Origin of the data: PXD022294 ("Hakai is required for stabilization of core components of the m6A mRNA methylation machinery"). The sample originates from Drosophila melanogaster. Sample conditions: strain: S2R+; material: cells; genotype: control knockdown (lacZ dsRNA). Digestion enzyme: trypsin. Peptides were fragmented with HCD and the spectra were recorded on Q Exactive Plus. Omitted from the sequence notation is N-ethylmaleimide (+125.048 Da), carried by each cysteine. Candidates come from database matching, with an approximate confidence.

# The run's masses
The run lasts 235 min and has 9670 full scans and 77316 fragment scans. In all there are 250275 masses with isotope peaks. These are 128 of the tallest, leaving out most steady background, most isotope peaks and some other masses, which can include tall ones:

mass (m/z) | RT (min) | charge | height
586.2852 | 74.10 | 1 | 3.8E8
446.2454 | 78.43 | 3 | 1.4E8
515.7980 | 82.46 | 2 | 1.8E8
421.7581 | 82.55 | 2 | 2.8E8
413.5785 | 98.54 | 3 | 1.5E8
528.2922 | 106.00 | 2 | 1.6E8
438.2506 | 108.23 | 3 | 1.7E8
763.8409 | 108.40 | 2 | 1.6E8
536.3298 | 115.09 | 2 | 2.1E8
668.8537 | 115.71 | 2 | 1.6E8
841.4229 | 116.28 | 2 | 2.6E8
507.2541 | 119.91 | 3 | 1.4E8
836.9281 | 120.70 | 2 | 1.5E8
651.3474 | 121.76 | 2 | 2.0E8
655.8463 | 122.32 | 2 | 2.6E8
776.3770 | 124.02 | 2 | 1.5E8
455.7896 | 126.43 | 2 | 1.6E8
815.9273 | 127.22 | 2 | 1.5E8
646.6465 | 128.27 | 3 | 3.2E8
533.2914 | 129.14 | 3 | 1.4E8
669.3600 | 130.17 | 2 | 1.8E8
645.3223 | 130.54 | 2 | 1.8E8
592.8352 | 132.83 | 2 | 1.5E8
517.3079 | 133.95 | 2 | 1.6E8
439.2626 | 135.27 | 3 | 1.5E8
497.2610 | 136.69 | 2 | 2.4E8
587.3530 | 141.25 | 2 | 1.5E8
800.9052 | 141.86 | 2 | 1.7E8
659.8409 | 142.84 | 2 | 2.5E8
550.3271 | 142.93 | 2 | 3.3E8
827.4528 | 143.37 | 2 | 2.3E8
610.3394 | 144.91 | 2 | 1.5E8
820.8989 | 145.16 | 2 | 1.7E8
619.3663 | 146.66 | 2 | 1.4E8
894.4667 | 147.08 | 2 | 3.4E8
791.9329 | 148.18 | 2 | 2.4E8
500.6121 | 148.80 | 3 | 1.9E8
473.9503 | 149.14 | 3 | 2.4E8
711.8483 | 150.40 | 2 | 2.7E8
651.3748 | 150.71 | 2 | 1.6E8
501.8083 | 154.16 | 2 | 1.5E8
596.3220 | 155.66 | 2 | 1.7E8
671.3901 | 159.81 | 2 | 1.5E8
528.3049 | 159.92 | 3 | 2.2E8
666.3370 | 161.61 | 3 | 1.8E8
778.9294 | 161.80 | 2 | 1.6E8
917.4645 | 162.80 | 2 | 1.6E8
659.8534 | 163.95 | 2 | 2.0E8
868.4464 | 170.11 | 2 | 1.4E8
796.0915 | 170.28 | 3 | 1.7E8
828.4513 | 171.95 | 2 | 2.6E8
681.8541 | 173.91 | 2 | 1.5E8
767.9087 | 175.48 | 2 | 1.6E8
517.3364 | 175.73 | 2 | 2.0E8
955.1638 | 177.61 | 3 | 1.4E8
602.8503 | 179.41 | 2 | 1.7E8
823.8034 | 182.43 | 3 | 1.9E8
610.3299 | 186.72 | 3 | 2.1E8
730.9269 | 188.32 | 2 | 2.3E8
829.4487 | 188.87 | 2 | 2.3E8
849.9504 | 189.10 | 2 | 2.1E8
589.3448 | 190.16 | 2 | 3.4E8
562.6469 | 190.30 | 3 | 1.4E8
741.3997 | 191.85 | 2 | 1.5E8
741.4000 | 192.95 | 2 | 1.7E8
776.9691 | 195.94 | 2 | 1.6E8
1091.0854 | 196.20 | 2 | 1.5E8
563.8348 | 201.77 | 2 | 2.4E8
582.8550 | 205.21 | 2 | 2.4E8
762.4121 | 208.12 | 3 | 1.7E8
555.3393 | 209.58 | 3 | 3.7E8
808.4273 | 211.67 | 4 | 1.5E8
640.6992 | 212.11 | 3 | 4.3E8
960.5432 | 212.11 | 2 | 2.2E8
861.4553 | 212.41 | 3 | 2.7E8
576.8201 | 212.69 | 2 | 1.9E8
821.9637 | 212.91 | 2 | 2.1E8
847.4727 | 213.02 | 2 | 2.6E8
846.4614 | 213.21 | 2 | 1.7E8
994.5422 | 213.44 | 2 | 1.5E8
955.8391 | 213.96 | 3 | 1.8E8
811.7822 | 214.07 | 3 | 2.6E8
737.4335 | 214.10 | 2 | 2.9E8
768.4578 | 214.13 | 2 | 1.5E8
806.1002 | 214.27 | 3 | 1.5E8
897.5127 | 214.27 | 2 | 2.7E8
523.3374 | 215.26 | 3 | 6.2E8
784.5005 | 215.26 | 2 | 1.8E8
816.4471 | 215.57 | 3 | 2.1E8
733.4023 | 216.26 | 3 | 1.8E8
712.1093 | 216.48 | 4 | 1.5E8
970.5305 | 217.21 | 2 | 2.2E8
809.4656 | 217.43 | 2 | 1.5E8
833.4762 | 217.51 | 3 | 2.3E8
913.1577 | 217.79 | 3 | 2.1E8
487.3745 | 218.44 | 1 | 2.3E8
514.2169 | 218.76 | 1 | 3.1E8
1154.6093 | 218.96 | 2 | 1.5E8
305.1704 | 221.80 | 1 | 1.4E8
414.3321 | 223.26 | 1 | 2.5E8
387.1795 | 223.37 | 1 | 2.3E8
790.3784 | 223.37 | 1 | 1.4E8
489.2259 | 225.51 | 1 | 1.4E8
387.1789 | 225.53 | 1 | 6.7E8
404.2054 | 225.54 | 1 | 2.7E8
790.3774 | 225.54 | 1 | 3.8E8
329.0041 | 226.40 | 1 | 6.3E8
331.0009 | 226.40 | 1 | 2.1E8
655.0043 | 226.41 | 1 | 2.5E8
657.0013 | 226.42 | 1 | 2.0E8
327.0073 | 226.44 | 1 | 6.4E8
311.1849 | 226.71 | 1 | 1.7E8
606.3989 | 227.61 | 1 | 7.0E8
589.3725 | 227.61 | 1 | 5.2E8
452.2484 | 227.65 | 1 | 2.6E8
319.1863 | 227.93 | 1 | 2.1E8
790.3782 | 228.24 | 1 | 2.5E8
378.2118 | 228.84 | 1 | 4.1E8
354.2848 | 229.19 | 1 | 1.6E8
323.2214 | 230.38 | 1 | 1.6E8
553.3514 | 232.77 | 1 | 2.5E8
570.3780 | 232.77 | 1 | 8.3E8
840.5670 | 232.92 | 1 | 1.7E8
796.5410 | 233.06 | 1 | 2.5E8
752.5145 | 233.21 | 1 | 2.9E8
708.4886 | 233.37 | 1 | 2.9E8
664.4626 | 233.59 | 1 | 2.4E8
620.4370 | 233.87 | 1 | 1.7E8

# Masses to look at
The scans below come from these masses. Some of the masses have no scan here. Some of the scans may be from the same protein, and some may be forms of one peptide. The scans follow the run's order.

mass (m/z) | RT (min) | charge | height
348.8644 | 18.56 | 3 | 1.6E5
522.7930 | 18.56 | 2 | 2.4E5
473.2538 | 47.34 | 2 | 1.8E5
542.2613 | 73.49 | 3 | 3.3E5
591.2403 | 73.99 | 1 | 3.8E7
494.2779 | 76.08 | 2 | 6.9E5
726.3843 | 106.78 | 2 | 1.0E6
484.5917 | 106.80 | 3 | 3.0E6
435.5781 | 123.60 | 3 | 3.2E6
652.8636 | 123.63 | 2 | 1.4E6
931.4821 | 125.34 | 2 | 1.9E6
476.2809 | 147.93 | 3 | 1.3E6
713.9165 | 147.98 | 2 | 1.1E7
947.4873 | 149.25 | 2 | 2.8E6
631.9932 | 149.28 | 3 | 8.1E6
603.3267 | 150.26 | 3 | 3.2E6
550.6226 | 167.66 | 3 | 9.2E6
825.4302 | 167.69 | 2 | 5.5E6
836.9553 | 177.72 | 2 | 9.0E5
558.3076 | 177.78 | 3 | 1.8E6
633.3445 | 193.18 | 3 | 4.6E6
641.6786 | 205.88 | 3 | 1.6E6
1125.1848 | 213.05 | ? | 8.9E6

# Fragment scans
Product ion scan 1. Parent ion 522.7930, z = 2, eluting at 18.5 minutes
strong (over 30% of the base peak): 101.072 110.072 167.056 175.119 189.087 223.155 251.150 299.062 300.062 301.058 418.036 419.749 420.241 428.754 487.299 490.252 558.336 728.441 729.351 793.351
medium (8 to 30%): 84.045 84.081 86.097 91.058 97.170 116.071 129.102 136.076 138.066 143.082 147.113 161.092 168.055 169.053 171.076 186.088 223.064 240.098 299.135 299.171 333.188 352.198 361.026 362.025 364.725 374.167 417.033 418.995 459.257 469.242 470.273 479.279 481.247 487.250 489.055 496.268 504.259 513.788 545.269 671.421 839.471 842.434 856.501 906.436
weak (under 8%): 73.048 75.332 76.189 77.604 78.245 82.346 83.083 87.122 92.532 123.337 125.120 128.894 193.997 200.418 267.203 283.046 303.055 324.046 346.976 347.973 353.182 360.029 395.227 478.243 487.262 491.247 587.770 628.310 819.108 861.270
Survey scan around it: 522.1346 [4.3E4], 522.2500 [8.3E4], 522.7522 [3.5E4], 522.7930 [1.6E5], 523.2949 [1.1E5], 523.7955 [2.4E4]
Fragment ions: immonium Q-NH3 84.045, immonium K-NH3 84.081, immonium L/I 86.097, immonium Q 101.072, a2+ 161.092, b2-H2O+ 171.076, y1+ 175.119, b2+ 189.087, b3-H2O+ 299.135, internal QGL 299.171, y7++ 364.725, b4+ 374.167, y8-H2O++ 419.749, y8-NH3++ 420.241, y8++ 428.754, a5+ 459.257, b5-H2O+ 469.242, y4-NH3+ 470.273, y9++ 479.279, b5+ 487.250, y4+ 487.299, prec-H2O++ 513.788, y5+ 558.336, y6+ 671.421, y7+ 728.441, y8-NH3+ 839.471, y8+ 856.501
Shortlist:
1. STQGLAPSKR | 99%
Source protein: Protein hobbit (hob, Q9VZS7)
Further peaks fit a co-eluting peptide: HITM(ox)PDGTR (2+, m/z 522.25): b2+ 251.150, y3+ 333.188, b3+ 352.198, y5+ 545.269, y7+ 793.351, y8+ 906.436

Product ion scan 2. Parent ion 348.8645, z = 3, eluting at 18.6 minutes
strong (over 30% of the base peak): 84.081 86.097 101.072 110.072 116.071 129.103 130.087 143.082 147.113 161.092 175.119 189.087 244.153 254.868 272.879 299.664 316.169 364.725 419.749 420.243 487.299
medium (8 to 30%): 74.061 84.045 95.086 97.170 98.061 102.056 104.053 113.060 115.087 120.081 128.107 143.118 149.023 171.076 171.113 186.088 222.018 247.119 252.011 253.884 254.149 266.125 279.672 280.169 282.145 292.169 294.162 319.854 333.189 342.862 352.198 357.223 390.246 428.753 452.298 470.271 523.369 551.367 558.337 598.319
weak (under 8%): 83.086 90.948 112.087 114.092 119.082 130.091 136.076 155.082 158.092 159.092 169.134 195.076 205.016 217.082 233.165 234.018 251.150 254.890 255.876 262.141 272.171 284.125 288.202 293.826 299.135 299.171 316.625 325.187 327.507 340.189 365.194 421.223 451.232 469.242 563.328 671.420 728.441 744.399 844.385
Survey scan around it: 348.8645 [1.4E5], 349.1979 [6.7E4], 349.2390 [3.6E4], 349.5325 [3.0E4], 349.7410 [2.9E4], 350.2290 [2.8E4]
Same neutral mass as scan 1, in a different charge state and at about the same time. Recurring here: that scan's b2+, y1+, y4+, y5+, y6+, y7+, y7++ and y8++.
Fragment ions: immonium T 74.061, immonium Q-NH3 84.045, immonium K-NH3 84.081, immonium L/I 86.097, immonium Q 101.072, immonium R-NH3 112.087, y1-NH3+ 158.092, a2+ 161.092, b2-H2O+ 171.076, y1+ 175.119, b2+ 189.087, y4++ 244.153, y5++ 279.672, b3-H2O+ 299.135, internal QGL 299.171, y9+++ 319.854, prec-H2O+++ 342.862, y7++ 364.725, y3+ 390.246, y8-H2O++ 419.749, y8-NH3++ 420.243, y8++ 428.753, b5-H2O+ 469.242, y4-NH3+ 470.271, y4+ 487.299, y5+ 558.337, y6+ 671.420, y7+ 728.441
Shortlist:
1. STQGLAPSKR | 99%
Source protein: Protein hobbit (hob, Q9VZS7)

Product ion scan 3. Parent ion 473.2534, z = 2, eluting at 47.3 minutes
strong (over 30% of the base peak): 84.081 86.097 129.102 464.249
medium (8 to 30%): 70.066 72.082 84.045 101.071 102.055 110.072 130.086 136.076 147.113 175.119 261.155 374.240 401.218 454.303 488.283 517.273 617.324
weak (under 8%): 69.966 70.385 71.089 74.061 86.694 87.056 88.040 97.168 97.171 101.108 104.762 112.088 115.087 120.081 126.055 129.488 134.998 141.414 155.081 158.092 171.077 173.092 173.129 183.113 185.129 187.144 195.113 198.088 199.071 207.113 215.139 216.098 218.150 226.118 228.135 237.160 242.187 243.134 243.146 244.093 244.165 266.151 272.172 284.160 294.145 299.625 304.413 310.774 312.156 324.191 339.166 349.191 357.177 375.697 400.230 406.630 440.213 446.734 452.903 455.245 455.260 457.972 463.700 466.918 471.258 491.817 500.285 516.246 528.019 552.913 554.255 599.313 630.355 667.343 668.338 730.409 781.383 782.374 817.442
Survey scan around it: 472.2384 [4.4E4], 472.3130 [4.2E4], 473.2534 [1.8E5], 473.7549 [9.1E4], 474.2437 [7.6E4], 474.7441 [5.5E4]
Fragment ions: immonium E-H2O 84.045, immonium K-NH3 84.081, immonium L/I 86.097, immonium N 87.056, a1+ 101.071, immonium K 101.108, immonium E 102.055, y1-H2O+ 129.102, y1-NH3+ 130.086, y1+ 147.113, b2-H2O+ 198.088, b2-NH3+ 199.071, internal LE-CO 215.139, b2+ 216.098, internal NL 228.135, internal LE 243.134, y2-H2O+ 243.146, internal EN 244.093, y2+ 261.155, b3-NH3+ 312.156, internal LEN-H2O 339.166, internal LEN 357.177, y3+ 374.240, b4-H2O+ 440.213, prec-H2O++ 464.249, y4-NH3+ 471.258, y4+ 488.283, b5-H2O+ 554.255, y5-H2O+ 599.313, y5+ 617.324, b6-H2O+ 667.343, y6+ 730.409, b7-H2O+ 781.383, b7-NH3+ 782.374, y7+ 817.442
Shortlist:
1. QSLENLNK | 99%
Source protein: Protein hobbit (hob, Q9VZS7)

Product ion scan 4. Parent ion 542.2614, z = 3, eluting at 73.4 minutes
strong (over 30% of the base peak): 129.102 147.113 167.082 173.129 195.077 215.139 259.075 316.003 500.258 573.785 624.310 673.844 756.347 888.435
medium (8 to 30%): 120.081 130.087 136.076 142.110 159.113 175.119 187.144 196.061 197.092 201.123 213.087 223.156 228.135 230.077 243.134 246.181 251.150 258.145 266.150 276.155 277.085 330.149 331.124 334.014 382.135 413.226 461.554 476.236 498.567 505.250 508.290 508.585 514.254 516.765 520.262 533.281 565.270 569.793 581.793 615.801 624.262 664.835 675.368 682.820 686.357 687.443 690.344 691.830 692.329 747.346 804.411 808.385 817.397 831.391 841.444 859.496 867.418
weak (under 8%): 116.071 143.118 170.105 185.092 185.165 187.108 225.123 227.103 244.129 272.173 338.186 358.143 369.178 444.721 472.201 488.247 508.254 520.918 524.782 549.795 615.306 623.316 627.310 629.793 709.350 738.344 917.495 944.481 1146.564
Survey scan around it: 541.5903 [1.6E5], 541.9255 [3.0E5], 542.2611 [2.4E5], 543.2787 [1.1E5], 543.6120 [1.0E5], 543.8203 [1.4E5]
Fragment ions: y1+ 175.119, a2+ 215.139, b2-H2O+ 225.123, b2+ 243.134, b6++ 369.178, y3+ 413.226, y8++ 444.721, y12+++ 461.554, y4+ 500.258, y10++ 569.793, b5+ 624.262, y12-H2O++ 682.820, y6+ 686.357, y12++ 691.830, y12++ isotope 692.329, y13-H2O++ 747.346, y13++ 756.347, b7+ 808.385, y7+ 817.397, y8+ 888.435
Shortlist:
1. LEDEHIAMSVSHTR | 99%
Source protein: Protein hobbit (hob, Q9VZS7)

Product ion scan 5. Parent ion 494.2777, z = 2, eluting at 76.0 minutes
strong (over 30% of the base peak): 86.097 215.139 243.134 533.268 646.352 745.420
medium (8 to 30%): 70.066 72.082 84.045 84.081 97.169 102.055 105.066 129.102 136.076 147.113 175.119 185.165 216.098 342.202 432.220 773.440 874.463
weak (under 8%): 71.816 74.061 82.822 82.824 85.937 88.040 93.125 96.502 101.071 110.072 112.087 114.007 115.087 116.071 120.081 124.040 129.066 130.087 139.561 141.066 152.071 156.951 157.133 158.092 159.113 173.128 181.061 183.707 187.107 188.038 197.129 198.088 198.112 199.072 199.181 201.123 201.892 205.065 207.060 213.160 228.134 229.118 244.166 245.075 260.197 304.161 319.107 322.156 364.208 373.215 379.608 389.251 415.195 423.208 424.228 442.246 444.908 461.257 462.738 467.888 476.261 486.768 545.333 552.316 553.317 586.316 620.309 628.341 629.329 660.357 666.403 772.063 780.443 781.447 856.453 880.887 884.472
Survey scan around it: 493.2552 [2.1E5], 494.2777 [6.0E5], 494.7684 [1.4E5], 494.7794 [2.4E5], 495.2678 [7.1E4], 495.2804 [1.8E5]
Fragment ions: immonium V 72.082, immonium T 74.061, immonium E-H2O 84.045, immonium L/I 86.097, immonium Q 101.071, immonium E 102.055, immonium R-NH3 112.087, y1-NH3+ 158.092, y1+ 175.119, internal VL-CO 185.165, internal EV-CO 201.123, internal VL 213.160, a2+ 215.139, internal EV 229.118, b2+ 243.134, y2+ 304.161, b3+ 342.202, y6-H2O++ 364.208, y6++ 373.215, y3-NH3+ 415.195, y3+ 432.220, y4+ 533.268, y5-H2O+ 628.341, y5-NH3+ 629.329, y5+ 646.352, y6+ 745.420, y7-H2O+ 856.453, y7+ 874.463
Shortlist:
1. LEVLTQER | 99%
Source protein: Protein hobbit (hob, Q9VZS7)

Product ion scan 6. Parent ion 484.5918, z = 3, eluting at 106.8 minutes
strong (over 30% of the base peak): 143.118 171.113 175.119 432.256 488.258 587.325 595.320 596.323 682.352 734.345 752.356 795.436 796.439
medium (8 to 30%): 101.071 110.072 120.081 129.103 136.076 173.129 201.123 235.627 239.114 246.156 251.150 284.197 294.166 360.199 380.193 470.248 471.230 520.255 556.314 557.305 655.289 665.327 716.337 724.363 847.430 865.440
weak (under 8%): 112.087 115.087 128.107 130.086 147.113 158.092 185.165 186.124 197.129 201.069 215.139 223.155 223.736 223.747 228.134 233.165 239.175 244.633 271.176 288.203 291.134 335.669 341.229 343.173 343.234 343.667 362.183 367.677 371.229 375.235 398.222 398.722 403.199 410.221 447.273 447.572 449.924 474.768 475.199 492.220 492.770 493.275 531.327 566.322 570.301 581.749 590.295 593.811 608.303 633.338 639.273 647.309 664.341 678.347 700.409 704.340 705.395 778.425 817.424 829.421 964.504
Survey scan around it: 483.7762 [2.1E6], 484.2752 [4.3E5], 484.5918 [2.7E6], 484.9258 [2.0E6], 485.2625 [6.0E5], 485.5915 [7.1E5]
Fragment ions: immonium Q 101.071, immonium H 110.072, immonium R-NH3 112.087, y1-NH3+ 158.092, y1+ 175.119, a2+ 215.139, y4++ 244.633, y2+ 246.156, y5++ 294.166, y3-NH3+ 343.173, y3+ 360.199, b3-H2O+ 362.183, b7-H2O++ 367.677, b3+ 380.193, y4-H2O+ 470.248, y4-NH3+ 471.230, y4+ 488.258, b4+ 493.275, y5-NH3+ 570.301, y5+ 587.325, b5-H2O+ 590.295, b5+ 608.303, b6-H2O+ 647.309, b6+ 665.327, y6+ 700.409, a7+ 724.363, b7-H2O+ 734.345, b7+ 752.356, b8-H2O+ 847.430, b8+ 865.440, b9+ 964.504
Shortlist:
1. ELHLDGSIVQNAR | 99%
Source protein: Protein hobbit (hob, Q9VZS7)

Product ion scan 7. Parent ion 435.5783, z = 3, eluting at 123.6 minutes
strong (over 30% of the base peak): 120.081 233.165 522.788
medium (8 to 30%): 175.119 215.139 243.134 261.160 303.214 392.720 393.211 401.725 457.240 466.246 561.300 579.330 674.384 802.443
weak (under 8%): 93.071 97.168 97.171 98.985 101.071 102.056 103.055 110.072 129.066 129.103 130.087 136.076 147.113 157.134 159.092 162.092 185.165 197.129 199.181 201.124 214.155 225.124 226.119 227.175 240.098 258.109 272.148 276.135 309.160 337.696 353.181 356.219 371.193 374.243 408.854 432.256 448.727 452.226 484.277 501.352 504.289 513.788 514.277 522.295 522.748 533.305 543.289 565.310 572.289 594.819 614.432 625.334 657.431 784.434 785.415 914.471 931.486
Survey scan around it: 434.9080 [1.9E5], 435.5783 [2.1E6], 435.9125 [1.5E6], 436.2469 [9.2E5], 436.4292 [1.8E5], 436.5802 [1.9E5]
Fragment ions: immonium Q 101.071, immonium E 102.056, immonium F 120.081, y1+ 175.119, internal LL-CO 199.181, internal LE-CO 215.139, internal LE-H2O 225.124, internal LL 227.175, a2+ 233.165, internal EQ-H2O 240.098, internal LE 243.134, internal EQ 258.109, b2+ 261.160, y4-H2O++ 272.148, y2+ 303.214, y5++ 337.696, internal LEQ-H2O 353.181, internal LLE 356.219, internal LEQ 371.193, b3+ 374.243, y6-H2O++ 392.720, y6-NH3++ 393.211, y6++ 401.725, y3+ 432.256, y7-H2O++ 457.240, y7++ 466.246, internal LLEQ 484.277, y8-H2O++ 513.788, y8-NH3++ 514.277, y8++ 522.788, y4-H2O+ 543.289, y4+ 561.300, y9++ 579.330, y5+ 674.384, y6-H2O+ 784.434, y6-NH3+ 785.415, y6+ 802.443, y7+ 931.486
Shortlist:
1. FLLEQIEEKR | 99%
Source protein: Protein hobbit (hob, Q9VZS7)

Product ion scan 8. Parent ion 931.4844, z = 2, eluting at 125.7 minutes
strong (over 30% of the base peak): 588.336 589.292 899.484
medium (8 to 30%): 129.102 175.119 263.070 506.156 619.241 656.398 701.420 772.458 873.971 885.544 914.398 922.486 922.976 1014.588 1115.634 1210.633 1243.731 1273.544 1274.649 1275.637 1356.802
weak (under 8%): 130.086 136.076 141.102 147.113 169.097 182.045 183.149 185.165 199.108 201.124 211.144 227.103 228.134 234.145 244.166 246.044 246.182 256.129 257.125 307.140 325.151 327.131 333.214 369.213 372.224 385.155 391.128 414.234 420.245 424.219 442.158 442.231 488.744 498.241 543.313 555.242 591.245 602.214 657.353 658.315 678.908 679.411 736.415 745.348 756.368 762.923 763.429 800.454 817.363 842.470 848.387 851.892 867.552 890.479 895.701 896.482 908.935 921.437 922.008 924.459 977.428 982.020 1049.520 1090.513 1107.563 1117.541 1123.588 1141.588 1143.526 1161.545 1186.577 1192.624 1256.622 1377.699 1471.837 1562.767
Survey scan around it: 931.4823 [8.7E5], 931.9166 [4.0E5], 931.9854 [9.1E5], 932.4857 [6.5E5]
Fragment ions: y1-H2O+ 129.102, y1-NH3+ 130.086, internal PA-CO 141.102, y1+ 147.113, internal PA 169.097, internal IP-CO 183.149, internal IP 211.144, y2+ 246.182, internal PAS 256.129, b2+ 263.070, b3-CH4SO+ 327.131, y3+ 333.214, internal IPAS 369.213, b3+ 391.128, y4+ 420.245, b4-CH4SO+ 442.158, internal PASSV 442.231, b4+ 506.156, b5-CH4SO+ 555.242, y6+ 588.336, a5+ 591.245, b5-NH3+ 602.214, b5+ 619.241, y13++ 678.908, y7+ 701.420, y14++ 736.415, b14-H2O++ 756.368, y8+ 772.458, y15++ 800.454, b7+ 848.387, y16++ 873.971, y9+ 885.544, prec-CH4SO++ 899.484, prec-H2O++ 922.486, prec-NH3++ 922.976, b8+ 977.428, y10+ 1014.588, b9+ 1090.513, y11+ 1115.634, b10-H2O+ 1143.526, b10+ 1161.545, b11-CH4SO+ 1210.633, y12+ 1243.731, b11-H2O+ 1256.622, y13+ 1356.802, y14+ 1471.837
Shortlist:
1. DM(ox)QDLKTELAIPASSVK | 99%
Source protein: Protein hobbit (hob, Q9VZS7)

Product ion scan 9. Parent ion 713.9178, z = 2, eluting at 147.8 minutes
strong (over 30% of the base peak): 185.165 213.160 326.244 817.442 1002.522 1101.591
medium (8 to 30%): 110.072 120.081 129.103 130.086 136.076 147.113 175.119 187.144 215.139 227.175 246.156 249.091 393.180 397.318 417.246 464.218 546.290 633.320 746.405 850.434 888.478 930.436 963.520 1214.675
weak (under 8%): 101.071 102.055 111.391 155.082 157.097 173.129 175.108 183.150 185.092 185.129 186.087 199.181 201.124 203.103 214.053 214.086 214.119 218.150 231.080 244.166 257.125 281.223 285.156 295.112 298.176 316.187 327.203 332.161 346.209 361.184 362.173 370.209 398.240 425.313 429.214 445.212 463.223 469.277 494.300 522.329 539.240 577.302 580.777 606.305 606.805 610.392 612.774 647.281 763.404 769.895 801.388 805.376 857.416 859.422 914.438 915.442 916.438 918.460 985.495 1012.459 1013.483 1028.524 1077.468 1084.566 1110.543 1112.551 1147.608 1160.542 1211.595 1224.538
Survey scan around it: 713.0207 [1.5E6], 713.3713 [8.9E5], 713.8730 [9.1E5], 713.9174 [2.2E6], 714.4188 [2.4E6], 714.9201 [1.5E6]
Fragment ions: immonium Q 101.071, immonium E 102.055, y1-H2O+ 129.103, y1-NH3+ 130.086, y1+ 147.113, internal AL 185.129, a2+ 185.165, internal NA 186.087, internal LL-CO 199.181, y2-NH3+ 201.124, b2+ 213.160, internal VN 214.119, y2+ 218.150, internal LL 227.175, internal NAA 257.125, internal VNA 285.156, b3+ 326.244, internal LVN 327.203, y3+ 346.209, internal NAAL 370.209, a4+ 397.318, internal LVNA 398.240, y4+ 417.246, b4+ 425.313, b5-NH3+ 522.329, y5+ 546.290, b6+ 610.392, y6+ 633.320, y7+ 746.405, y8+ 817.442, y9+ 888.478, y10-NH3+ 985.495, y10+ 1002.522, y11-NH3+ 1084.566, y11+ 1101.591, y12+ 1214.675
Shortlist:
1. VLLVNAALSEAQAK | 99%
Source protein: Protein hobbit (hob, Q9VZS7)

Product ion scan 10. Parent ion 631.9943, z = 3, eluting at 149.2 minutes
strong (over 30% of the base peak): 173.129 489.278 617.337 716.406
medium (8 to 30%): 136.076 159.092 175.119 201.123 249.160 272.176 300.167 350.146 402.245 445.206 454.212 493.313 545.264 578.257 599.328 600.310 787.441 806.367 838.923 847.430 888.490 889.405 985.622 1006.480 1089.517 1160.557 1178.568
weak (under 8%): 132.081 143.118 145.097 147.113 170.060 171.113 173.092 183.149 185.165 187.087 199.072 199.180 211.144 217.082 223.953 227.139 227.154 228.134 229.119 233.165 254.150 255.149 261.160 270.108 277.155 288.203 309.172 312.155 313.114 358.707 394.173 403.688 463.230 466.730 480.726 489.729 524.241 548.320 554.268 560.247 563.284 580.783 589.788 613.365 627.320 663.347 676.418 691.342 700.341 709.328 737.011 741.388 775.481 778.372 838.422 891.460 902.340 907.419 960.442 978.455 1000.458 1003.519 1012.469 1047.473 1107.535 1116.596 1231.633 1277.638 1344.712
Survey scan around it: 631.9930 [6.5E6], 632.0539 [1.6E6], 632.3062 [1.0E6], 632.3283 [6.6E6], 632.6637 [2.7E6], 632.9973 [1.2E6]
Fragment ions: internal AV-CO 143.118, internal TA-CO 145.097, internal AV 171.113, internal TA 173.092, a2+ 173.129, y1+ 175.119, internal LP-CO 183.149, internal DT-H2O 199.072, b2+ 201.123, internal LP 211.144, internal DT 217.082, internal VQ 228.134, internal LD 229.119, y2+ 288.203, y5-H2O++ 300.167, y5++ 309.172, internal PDH 350.146, y6++ 358.707, y3+ 402.245, internal LPDH 463.230, y4+ 489.278, b10-H2O++ 545.264, b10++ 554.268, internal PDHLD 578.257, b11-H2O++ 580.783, b11++ 589.788, y5-H2O+ 599.328, y5-NH3+ 600.310, y5+ 617.337, b6+ 663.347, internal PDHLDL 691.342, y6+ 716.406, y13++ 741.388, b7+ 778.372, y7+ 787.441, y15-H2O++ 838.422, y15-NH3++ 838.923, y15++ 847.430, y8+ 888.490, b8+ 891.460, y9+ 1003.519, b9+ 1006.480, b10-H2O+ 1089.517, b10+ 1107.535, y10+ 1116.596, b11-H2O+ 1160.557, b11+ 1178.568, y11+ 1231.633, b12+ 1277.638, y12+ 1344.712
Shortlist:
1. SLPDHLDLDTAVQSNLR | 99%
Source protein: Protein hobbit (hob, Q9VZS7)

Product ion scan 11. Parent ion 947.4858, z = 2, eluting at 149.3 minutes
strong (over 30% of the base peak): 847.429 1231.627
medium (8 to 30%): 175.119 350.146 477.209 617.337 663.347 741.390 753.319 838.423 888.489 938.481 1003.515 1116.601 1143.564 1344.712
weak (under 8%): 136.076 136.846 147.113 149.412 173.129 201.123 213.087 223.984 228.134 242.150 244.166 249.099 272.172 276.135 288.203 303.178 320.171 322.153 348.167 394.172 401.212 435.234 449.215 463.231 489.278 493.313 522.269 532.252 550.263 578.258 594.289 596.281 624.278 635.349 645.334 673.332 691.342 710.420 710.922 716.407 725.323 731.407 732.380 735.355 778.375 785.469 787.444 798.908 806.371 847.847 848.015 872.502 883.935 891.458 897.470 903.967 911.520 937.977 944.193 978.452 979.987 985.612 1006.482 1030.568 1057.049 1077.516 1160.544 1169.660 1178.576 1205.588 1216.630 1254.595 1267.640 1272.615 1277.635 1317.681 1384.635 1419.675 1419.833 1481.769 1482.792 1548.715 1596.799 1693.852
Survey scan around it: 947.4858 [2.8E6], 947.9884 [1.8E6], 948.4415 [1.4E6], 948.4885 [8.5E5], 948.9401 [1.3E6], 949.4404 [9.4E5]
The same neutral mass as scan 10, at another charge and at about the same time. Shared peaks include that scan's y7+, y8+, y9+, y10+, y11+, y12+, y13++ and y15++.
Fragment ions: a2+ 173.129, y1+ 175.119, b2+ 201.123, internal PD 213.087, internal VQ 228.134, y2+ 288.203, internal PDH 350.146, internal LPDH 463.231, y4+ 489.278, a5+ 522.269, b5-H2O+ 532.252, b5+ 550.263, internal PDHLD 578.258, y5+ 617.337, a6+ 635.349, b6-H2O+ 645.334, b6+ 663.347, internal PDHLDL 691.342, y6+ 716.407, y13-H2O++ 732.380, y13++ 741.390, b7+ 778.375, y7+ 787.444, y14++ 798.908, y15-H2O++ 838.423, y15++ 847.429, y8+ 888.489, b8+ 891.458, y16++ 903.967, prec-H2O++ 938.481, y9+ 1003.515, b9+ 1006.482, y10+ 1116.601, b11+ 1178.576, y11+ 1231.627, b12+ 1277.635, y12+ 1344.712, y13+ 1481.769, y14+ 1596.799, y15+ 1693.852
Shortlist:
1. SLPDHLDLDTAVQSNLR | 99%
Source protein: Protein hobbit (hob, Q9VZS7)

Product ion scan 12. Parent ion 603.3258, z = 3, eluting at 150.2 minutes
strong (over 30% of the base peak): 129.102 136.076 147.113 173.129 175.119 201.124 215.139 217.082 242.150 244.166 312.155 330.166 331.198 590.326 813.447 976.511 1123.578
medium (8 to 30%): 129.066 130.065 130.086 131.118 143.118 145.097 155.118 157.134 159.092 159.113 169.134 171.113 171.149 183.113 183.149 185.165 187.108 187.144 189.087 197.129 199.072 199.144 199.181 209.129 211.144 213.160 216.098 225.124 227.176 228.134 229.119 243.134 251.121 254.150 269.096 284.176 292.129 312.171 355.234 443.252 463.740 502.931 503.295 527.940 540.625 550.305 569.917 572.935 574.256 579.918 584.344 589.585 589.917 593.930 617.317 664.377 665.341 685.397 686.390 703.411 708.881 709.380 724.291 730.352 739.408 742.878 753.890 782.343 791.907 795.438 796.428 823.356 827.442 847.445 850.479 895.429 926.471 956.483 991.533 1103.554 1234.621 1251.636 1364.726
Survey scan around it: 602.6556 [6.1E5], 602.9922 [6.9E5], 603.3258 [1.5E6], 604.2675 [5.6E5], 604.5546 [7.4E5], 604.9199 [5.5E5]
Fragment ions: immonium Y 136.076, a2+ 159.113, y1+ 175.119, b2+ 187.108, internal GGL 228.134, internal LSE-H2O 312.155, internal LSE 330.166, y13+++ 502.931, y4+ 503.295, y14+++ 540.625, y5+ 590.326, b7+ 664.377, y6-H2O+ 685.397, y6-NH3+ 686.390, y6+ 703.411, y13++ 753.890, b8+ 827.442, y7+ 850.479, b9+ 956.483, b10+ 1103.554
Shortlist:
1. SVIHGGLYEFLSEAKR selected as M+2 | 99%
Source protein: Protein hobbit (hob, Q9VZS7)

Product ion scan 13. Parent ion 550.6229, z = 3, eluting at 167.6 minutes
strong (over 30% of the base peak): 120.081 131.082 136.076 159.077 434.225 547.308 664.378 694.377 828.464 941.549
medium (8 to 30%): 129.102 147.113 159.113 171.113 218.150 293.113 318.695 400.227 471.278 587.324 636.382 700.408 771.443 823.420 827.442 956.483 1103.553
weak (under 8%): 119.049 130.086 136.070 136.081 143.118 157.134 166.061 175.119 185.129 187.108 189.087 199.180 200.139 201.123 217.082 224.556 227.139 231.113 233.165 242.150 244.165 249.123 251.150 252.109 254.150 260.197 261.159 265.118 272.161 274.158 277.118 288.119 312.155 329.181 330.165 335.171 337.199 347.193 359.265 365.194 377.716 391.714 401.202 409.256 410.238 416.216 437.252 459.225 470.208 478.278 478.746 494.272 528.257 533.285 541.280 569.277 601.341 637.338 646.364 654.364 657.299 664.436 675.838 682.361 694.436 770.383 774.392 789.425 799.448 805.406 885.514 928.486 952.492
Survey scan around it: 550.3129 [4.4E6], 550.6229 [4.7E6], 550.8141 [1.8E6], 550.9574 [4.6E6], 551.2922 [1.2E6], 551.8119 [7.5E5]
Fragment ions: immonium F 120.081, y1-H2O+ 129.102, y1-NH3+ 130.086, immonium Y 136.076, internal GL-CO 143.118, y1+ 147.113, a2+ 159.113, internal GL 171.113, b2+ 187.108, internal SE-CO 189.087, y2-H2O+ 200.139, y2-NH3+ 201.123, internal SE 217.082, y2+ 218.150, internal FL-CO 233.165, internal EF-CO 249.123, internal IH 251.150, internal HGG 252.109, internal FL 261.159, internal YE-CO 265.118, y5++ 274.158, internal EF 277.118, internal SEA 288.119, internal YE 293.113, y3-H2O+ 329.181, y3-NH3+ 330.165, y3+ 347.193, internal IHGG 365.194, internal LSEA 401.202, a4+ 409.256, y4-H2O+ 416.216, y4+ 434.225, b4+ 437.252, b9++ 478.746, b5+ 494.272, b6-H2O+ 533.285, y9-H2O++ 541.280, y5+ 547.308, a7+ 636.382, b7-H2O+ 646.364, b7+ 664.378, y12++ 675.838, y6+ 694.377, a8+ 799.448, y7-H2O+ 805.406, y7+ 823.420, b8+ 827.442, a9+ 928.486, b9+ 956.483, b10+ 1103.553
Shortlist:
1. SVIHGGLYEFLSEAK | 99%
Source protein: Protein hobbit (hob, Q9VZS7)

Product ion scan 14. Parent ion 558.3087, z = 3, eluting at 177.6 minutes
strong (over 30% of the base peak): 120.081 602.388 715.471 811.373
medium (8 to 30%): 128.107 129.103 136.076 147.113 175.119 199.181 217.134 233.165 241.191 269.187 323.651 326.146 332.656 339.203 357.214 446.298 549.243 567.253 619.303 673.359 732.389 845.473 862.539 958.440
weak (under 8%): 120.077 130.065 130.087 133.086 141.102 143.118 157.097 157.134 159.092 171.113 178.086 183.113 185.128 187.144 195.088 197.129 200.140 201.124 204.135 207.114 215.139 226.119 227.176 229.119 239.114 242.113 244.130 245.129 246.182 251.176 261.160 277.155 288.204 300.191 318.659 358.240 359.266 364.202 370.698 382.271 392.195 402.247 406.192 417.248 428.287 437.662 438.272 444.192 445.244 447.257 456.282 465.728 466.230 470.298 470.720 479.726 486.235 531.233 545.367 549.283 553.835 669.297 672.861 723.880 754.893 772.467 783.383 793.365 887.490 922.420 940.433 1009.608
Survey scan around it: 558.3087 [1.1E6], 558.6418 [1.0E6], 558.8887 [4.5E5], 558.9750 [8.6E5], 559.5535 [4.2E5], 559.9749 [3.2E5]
Fragment ions: immonium F 120.081, y1-H2O+ 129.103, y1-NH3+ 130.087, internal LG-CO 143.118, y1+ 147.113, internal GV 157.097, internal LG 171.113, internal SL-H2O 183.113, internal SL 201.124, y4-NH3++ 215.139, internal PF-CO 217.134, internal GVS-H2O 226.119, internal FL-CO 233.165, b2+ 239.114, internal SPG 242.113, internal GVS 244.130, internal PF 245.129, y2+ 246.182, internal FL 261.160, internal VSL 300.191, b7-H2O++ 323.651, b3+ 326.146, b7++ 332.656, internal LGVS 357.214, y7++ 358.240, y3+ 359.266, internal PFF 392.195, b8++ 406.192, internal FLGV 417.248, y4-H2O+ 428.287, y4+ 446.298, b9-H2O++ 470.720, b9++ 479.726, internal PGSPF 486.235, y5+ 545.367, b6-H2O+ 549.243, y10++ 553.835, b6+ 567.253, y6+ 602.388, y7+ 715.471, b15-H2O++ 754.893, a8+ 783.383, b8-H2O+ 793.365, b8+ 811.373, y8+ 862.539, b9-H2O+ 940.433, b9+ 958.440, y9+ 1009.608
Shortlist:
1. THSPGSPFFLGVSLVK | 99%
Source protein: Protein hobbit (hob, Q9VZS7)

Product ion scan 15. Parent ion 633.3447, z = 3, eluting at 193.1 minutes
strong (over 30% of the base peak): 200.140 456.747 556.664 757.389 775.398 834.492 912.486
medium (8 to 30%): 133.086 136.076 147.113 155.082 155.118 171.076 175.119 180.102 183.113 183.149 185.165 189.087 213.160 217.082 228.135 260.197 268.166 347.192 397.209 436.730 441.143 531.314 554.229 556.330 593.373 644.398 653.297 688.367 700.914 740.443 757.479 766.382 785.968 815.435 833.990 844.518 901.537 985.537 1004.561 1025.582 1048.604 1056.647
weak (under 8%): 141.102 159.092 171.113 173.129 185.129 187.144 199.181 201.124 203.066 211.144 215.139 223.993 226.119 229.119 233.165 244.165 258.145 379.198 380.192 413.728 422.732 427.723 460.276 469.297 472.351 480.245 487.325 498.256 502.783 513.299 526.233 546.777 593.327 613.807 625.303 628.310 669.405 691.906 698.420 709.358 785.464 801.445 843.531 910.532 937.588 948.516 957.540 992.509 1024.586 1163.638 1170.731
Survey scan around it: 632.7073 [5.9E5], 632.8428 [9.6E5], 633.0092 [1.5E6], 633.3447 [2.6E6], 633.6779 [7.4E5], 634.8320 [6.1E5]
Fragment ions: y1+ 147.113, y2+ 260.197, b7-H2O++ 379.198, b8-H2O++ 427.723, b8++ 436.730, internal PCD 441.143, y7++ 456.747, y4+ 472.351, internal LPCD 554.229, internal PCDLV 653.297, b6+ 688.367, b7-H2O+ 757.389, internal PCDLVI 766.382, b7+ 775.398, y6+ 815.435, y7+ 912.486, a9+ 957.540, b9+ 985.537
Shortlist:
1. KPFTVDSPLPCDLVIK selected as M+1 | 99%
Source protein: Protein hobbit (hob, Q9VZS7)

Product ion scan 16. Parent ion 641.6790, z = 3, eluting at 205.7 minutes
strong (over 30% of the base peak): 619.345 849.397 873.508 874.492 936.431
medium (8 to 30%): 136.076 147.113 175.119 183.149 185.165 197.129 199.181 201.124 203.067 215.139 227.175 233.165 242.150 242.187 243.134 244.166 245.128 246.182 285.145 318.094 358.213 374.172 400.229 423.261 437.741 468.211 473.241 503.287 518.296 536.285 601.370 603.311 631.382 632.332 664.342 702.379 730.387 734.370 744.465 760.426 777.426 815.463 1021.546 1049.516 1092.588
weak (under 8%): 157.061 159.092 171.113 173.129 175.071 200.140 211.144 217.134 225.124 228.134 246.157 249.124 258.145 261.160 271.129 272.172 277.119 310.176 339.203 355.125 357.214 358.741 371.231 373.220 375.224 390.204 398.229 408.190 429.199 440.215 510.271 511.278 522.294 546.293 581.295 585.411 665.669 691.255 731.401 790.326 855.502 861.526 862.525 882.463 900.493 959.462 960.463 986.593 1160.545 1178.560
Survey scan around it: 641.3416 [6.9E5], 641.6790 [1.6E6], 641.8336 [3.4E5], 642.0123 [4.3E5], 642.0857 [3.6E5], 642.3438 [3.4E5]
Fragment ions: y1+ 147.113, b2+ 242.187, y2+ 246.182, y5++ 310.176, internal SDD 318.094, y3-H2O+ 357.214, b3+ 371.231, internal PFE 374.172, y3+ 375.224, internal EFL 390.204, internal PFEV 473.241, internal EFLL 503.287, b4+ 518.296, y4+ 522.294, y5+ 619.345, b5+ 631.382, y6+ 734.370, b6+ 744.465, y7+ 849.397, b7-H2O+ 855.502, b7+ 873.508, y8+ 936.431, b8+ 986.593, y9+ 1049.516, y10-H2O+ 1160.545, y10+ 1178.560
Shortlist:
1. IKEFLLEISDDPFEVK selected as M+1 | 99%
Source protein: Protein hobbit (hob, Q9VZS7)

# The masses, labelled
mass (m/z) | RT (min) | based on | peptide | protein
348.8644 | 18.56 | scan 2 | STQGLAPSKR | hob
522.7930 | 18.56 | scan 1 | STQGLAPSKR | hob
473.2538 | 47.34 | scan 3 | QSLENLNK | hob
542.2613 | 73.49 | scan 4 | LEDEHIAMSVSHTR | hob
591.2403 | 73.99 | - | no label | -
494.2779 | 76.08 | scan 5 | LEVLTQER | hob
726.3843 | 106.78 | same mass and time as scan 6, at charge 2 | ELHLDGSIVQNAR | hob
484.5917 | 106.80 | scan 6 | ELHLDGSIVQNAR | hob
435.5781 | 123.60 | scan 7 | FLLEQIEEKR | hob
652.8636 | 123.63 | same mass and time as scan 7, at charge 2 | FLLEQIEEKR | hob
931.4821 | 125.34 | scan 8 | DM(ox)QDLKTELAIPASSVK | hob
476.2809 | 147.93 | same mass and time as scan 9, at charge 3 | VLLVNAALSEAQAK | hob
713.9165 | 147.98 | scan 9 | VLLVNAALSEAQAK | hob
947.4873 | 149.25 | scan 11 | SLPDHLDLDTAVQSNLR | hob
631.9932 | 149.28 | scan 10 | SLPDHLDLDTAVQSNLR | hob
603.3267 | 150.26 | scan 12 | SVIHGGLYEFLSEAKR selected as M+2 | hob
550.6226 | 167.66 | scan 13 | SVIHGGLYEFLSEAK | hob
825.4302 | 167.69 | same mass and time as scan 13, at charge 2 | SVIHGGLYEFLSEAK | hob
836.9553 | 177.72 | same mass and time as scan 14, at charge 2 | THSPGSPFFLGVSLVK | hob
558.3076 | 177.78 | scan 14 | THSPGSPFFLGVSLVK | hob
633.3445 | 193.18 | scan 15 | KPFTVDSPLPCDLVIK selected as M+1 | hob
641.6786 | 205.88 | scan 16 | IKEFLLEISDDPFEVK selected as M+1 | hob
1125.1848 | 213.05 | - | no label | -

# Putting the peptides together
- Scans 1, 2, 3, 4, 5, 6, 7, 8, 9, 10, 11, 12, 13, 14, 15 and 16: 14 peptides of Protein hobbit (hob, Q9VZS7). These scans cover residues 171-197, 207-214, 252-267, 278-287, 433-449, 483-506, 550-565, 749-765, 840-847 and 902-933 of its 2300 residues.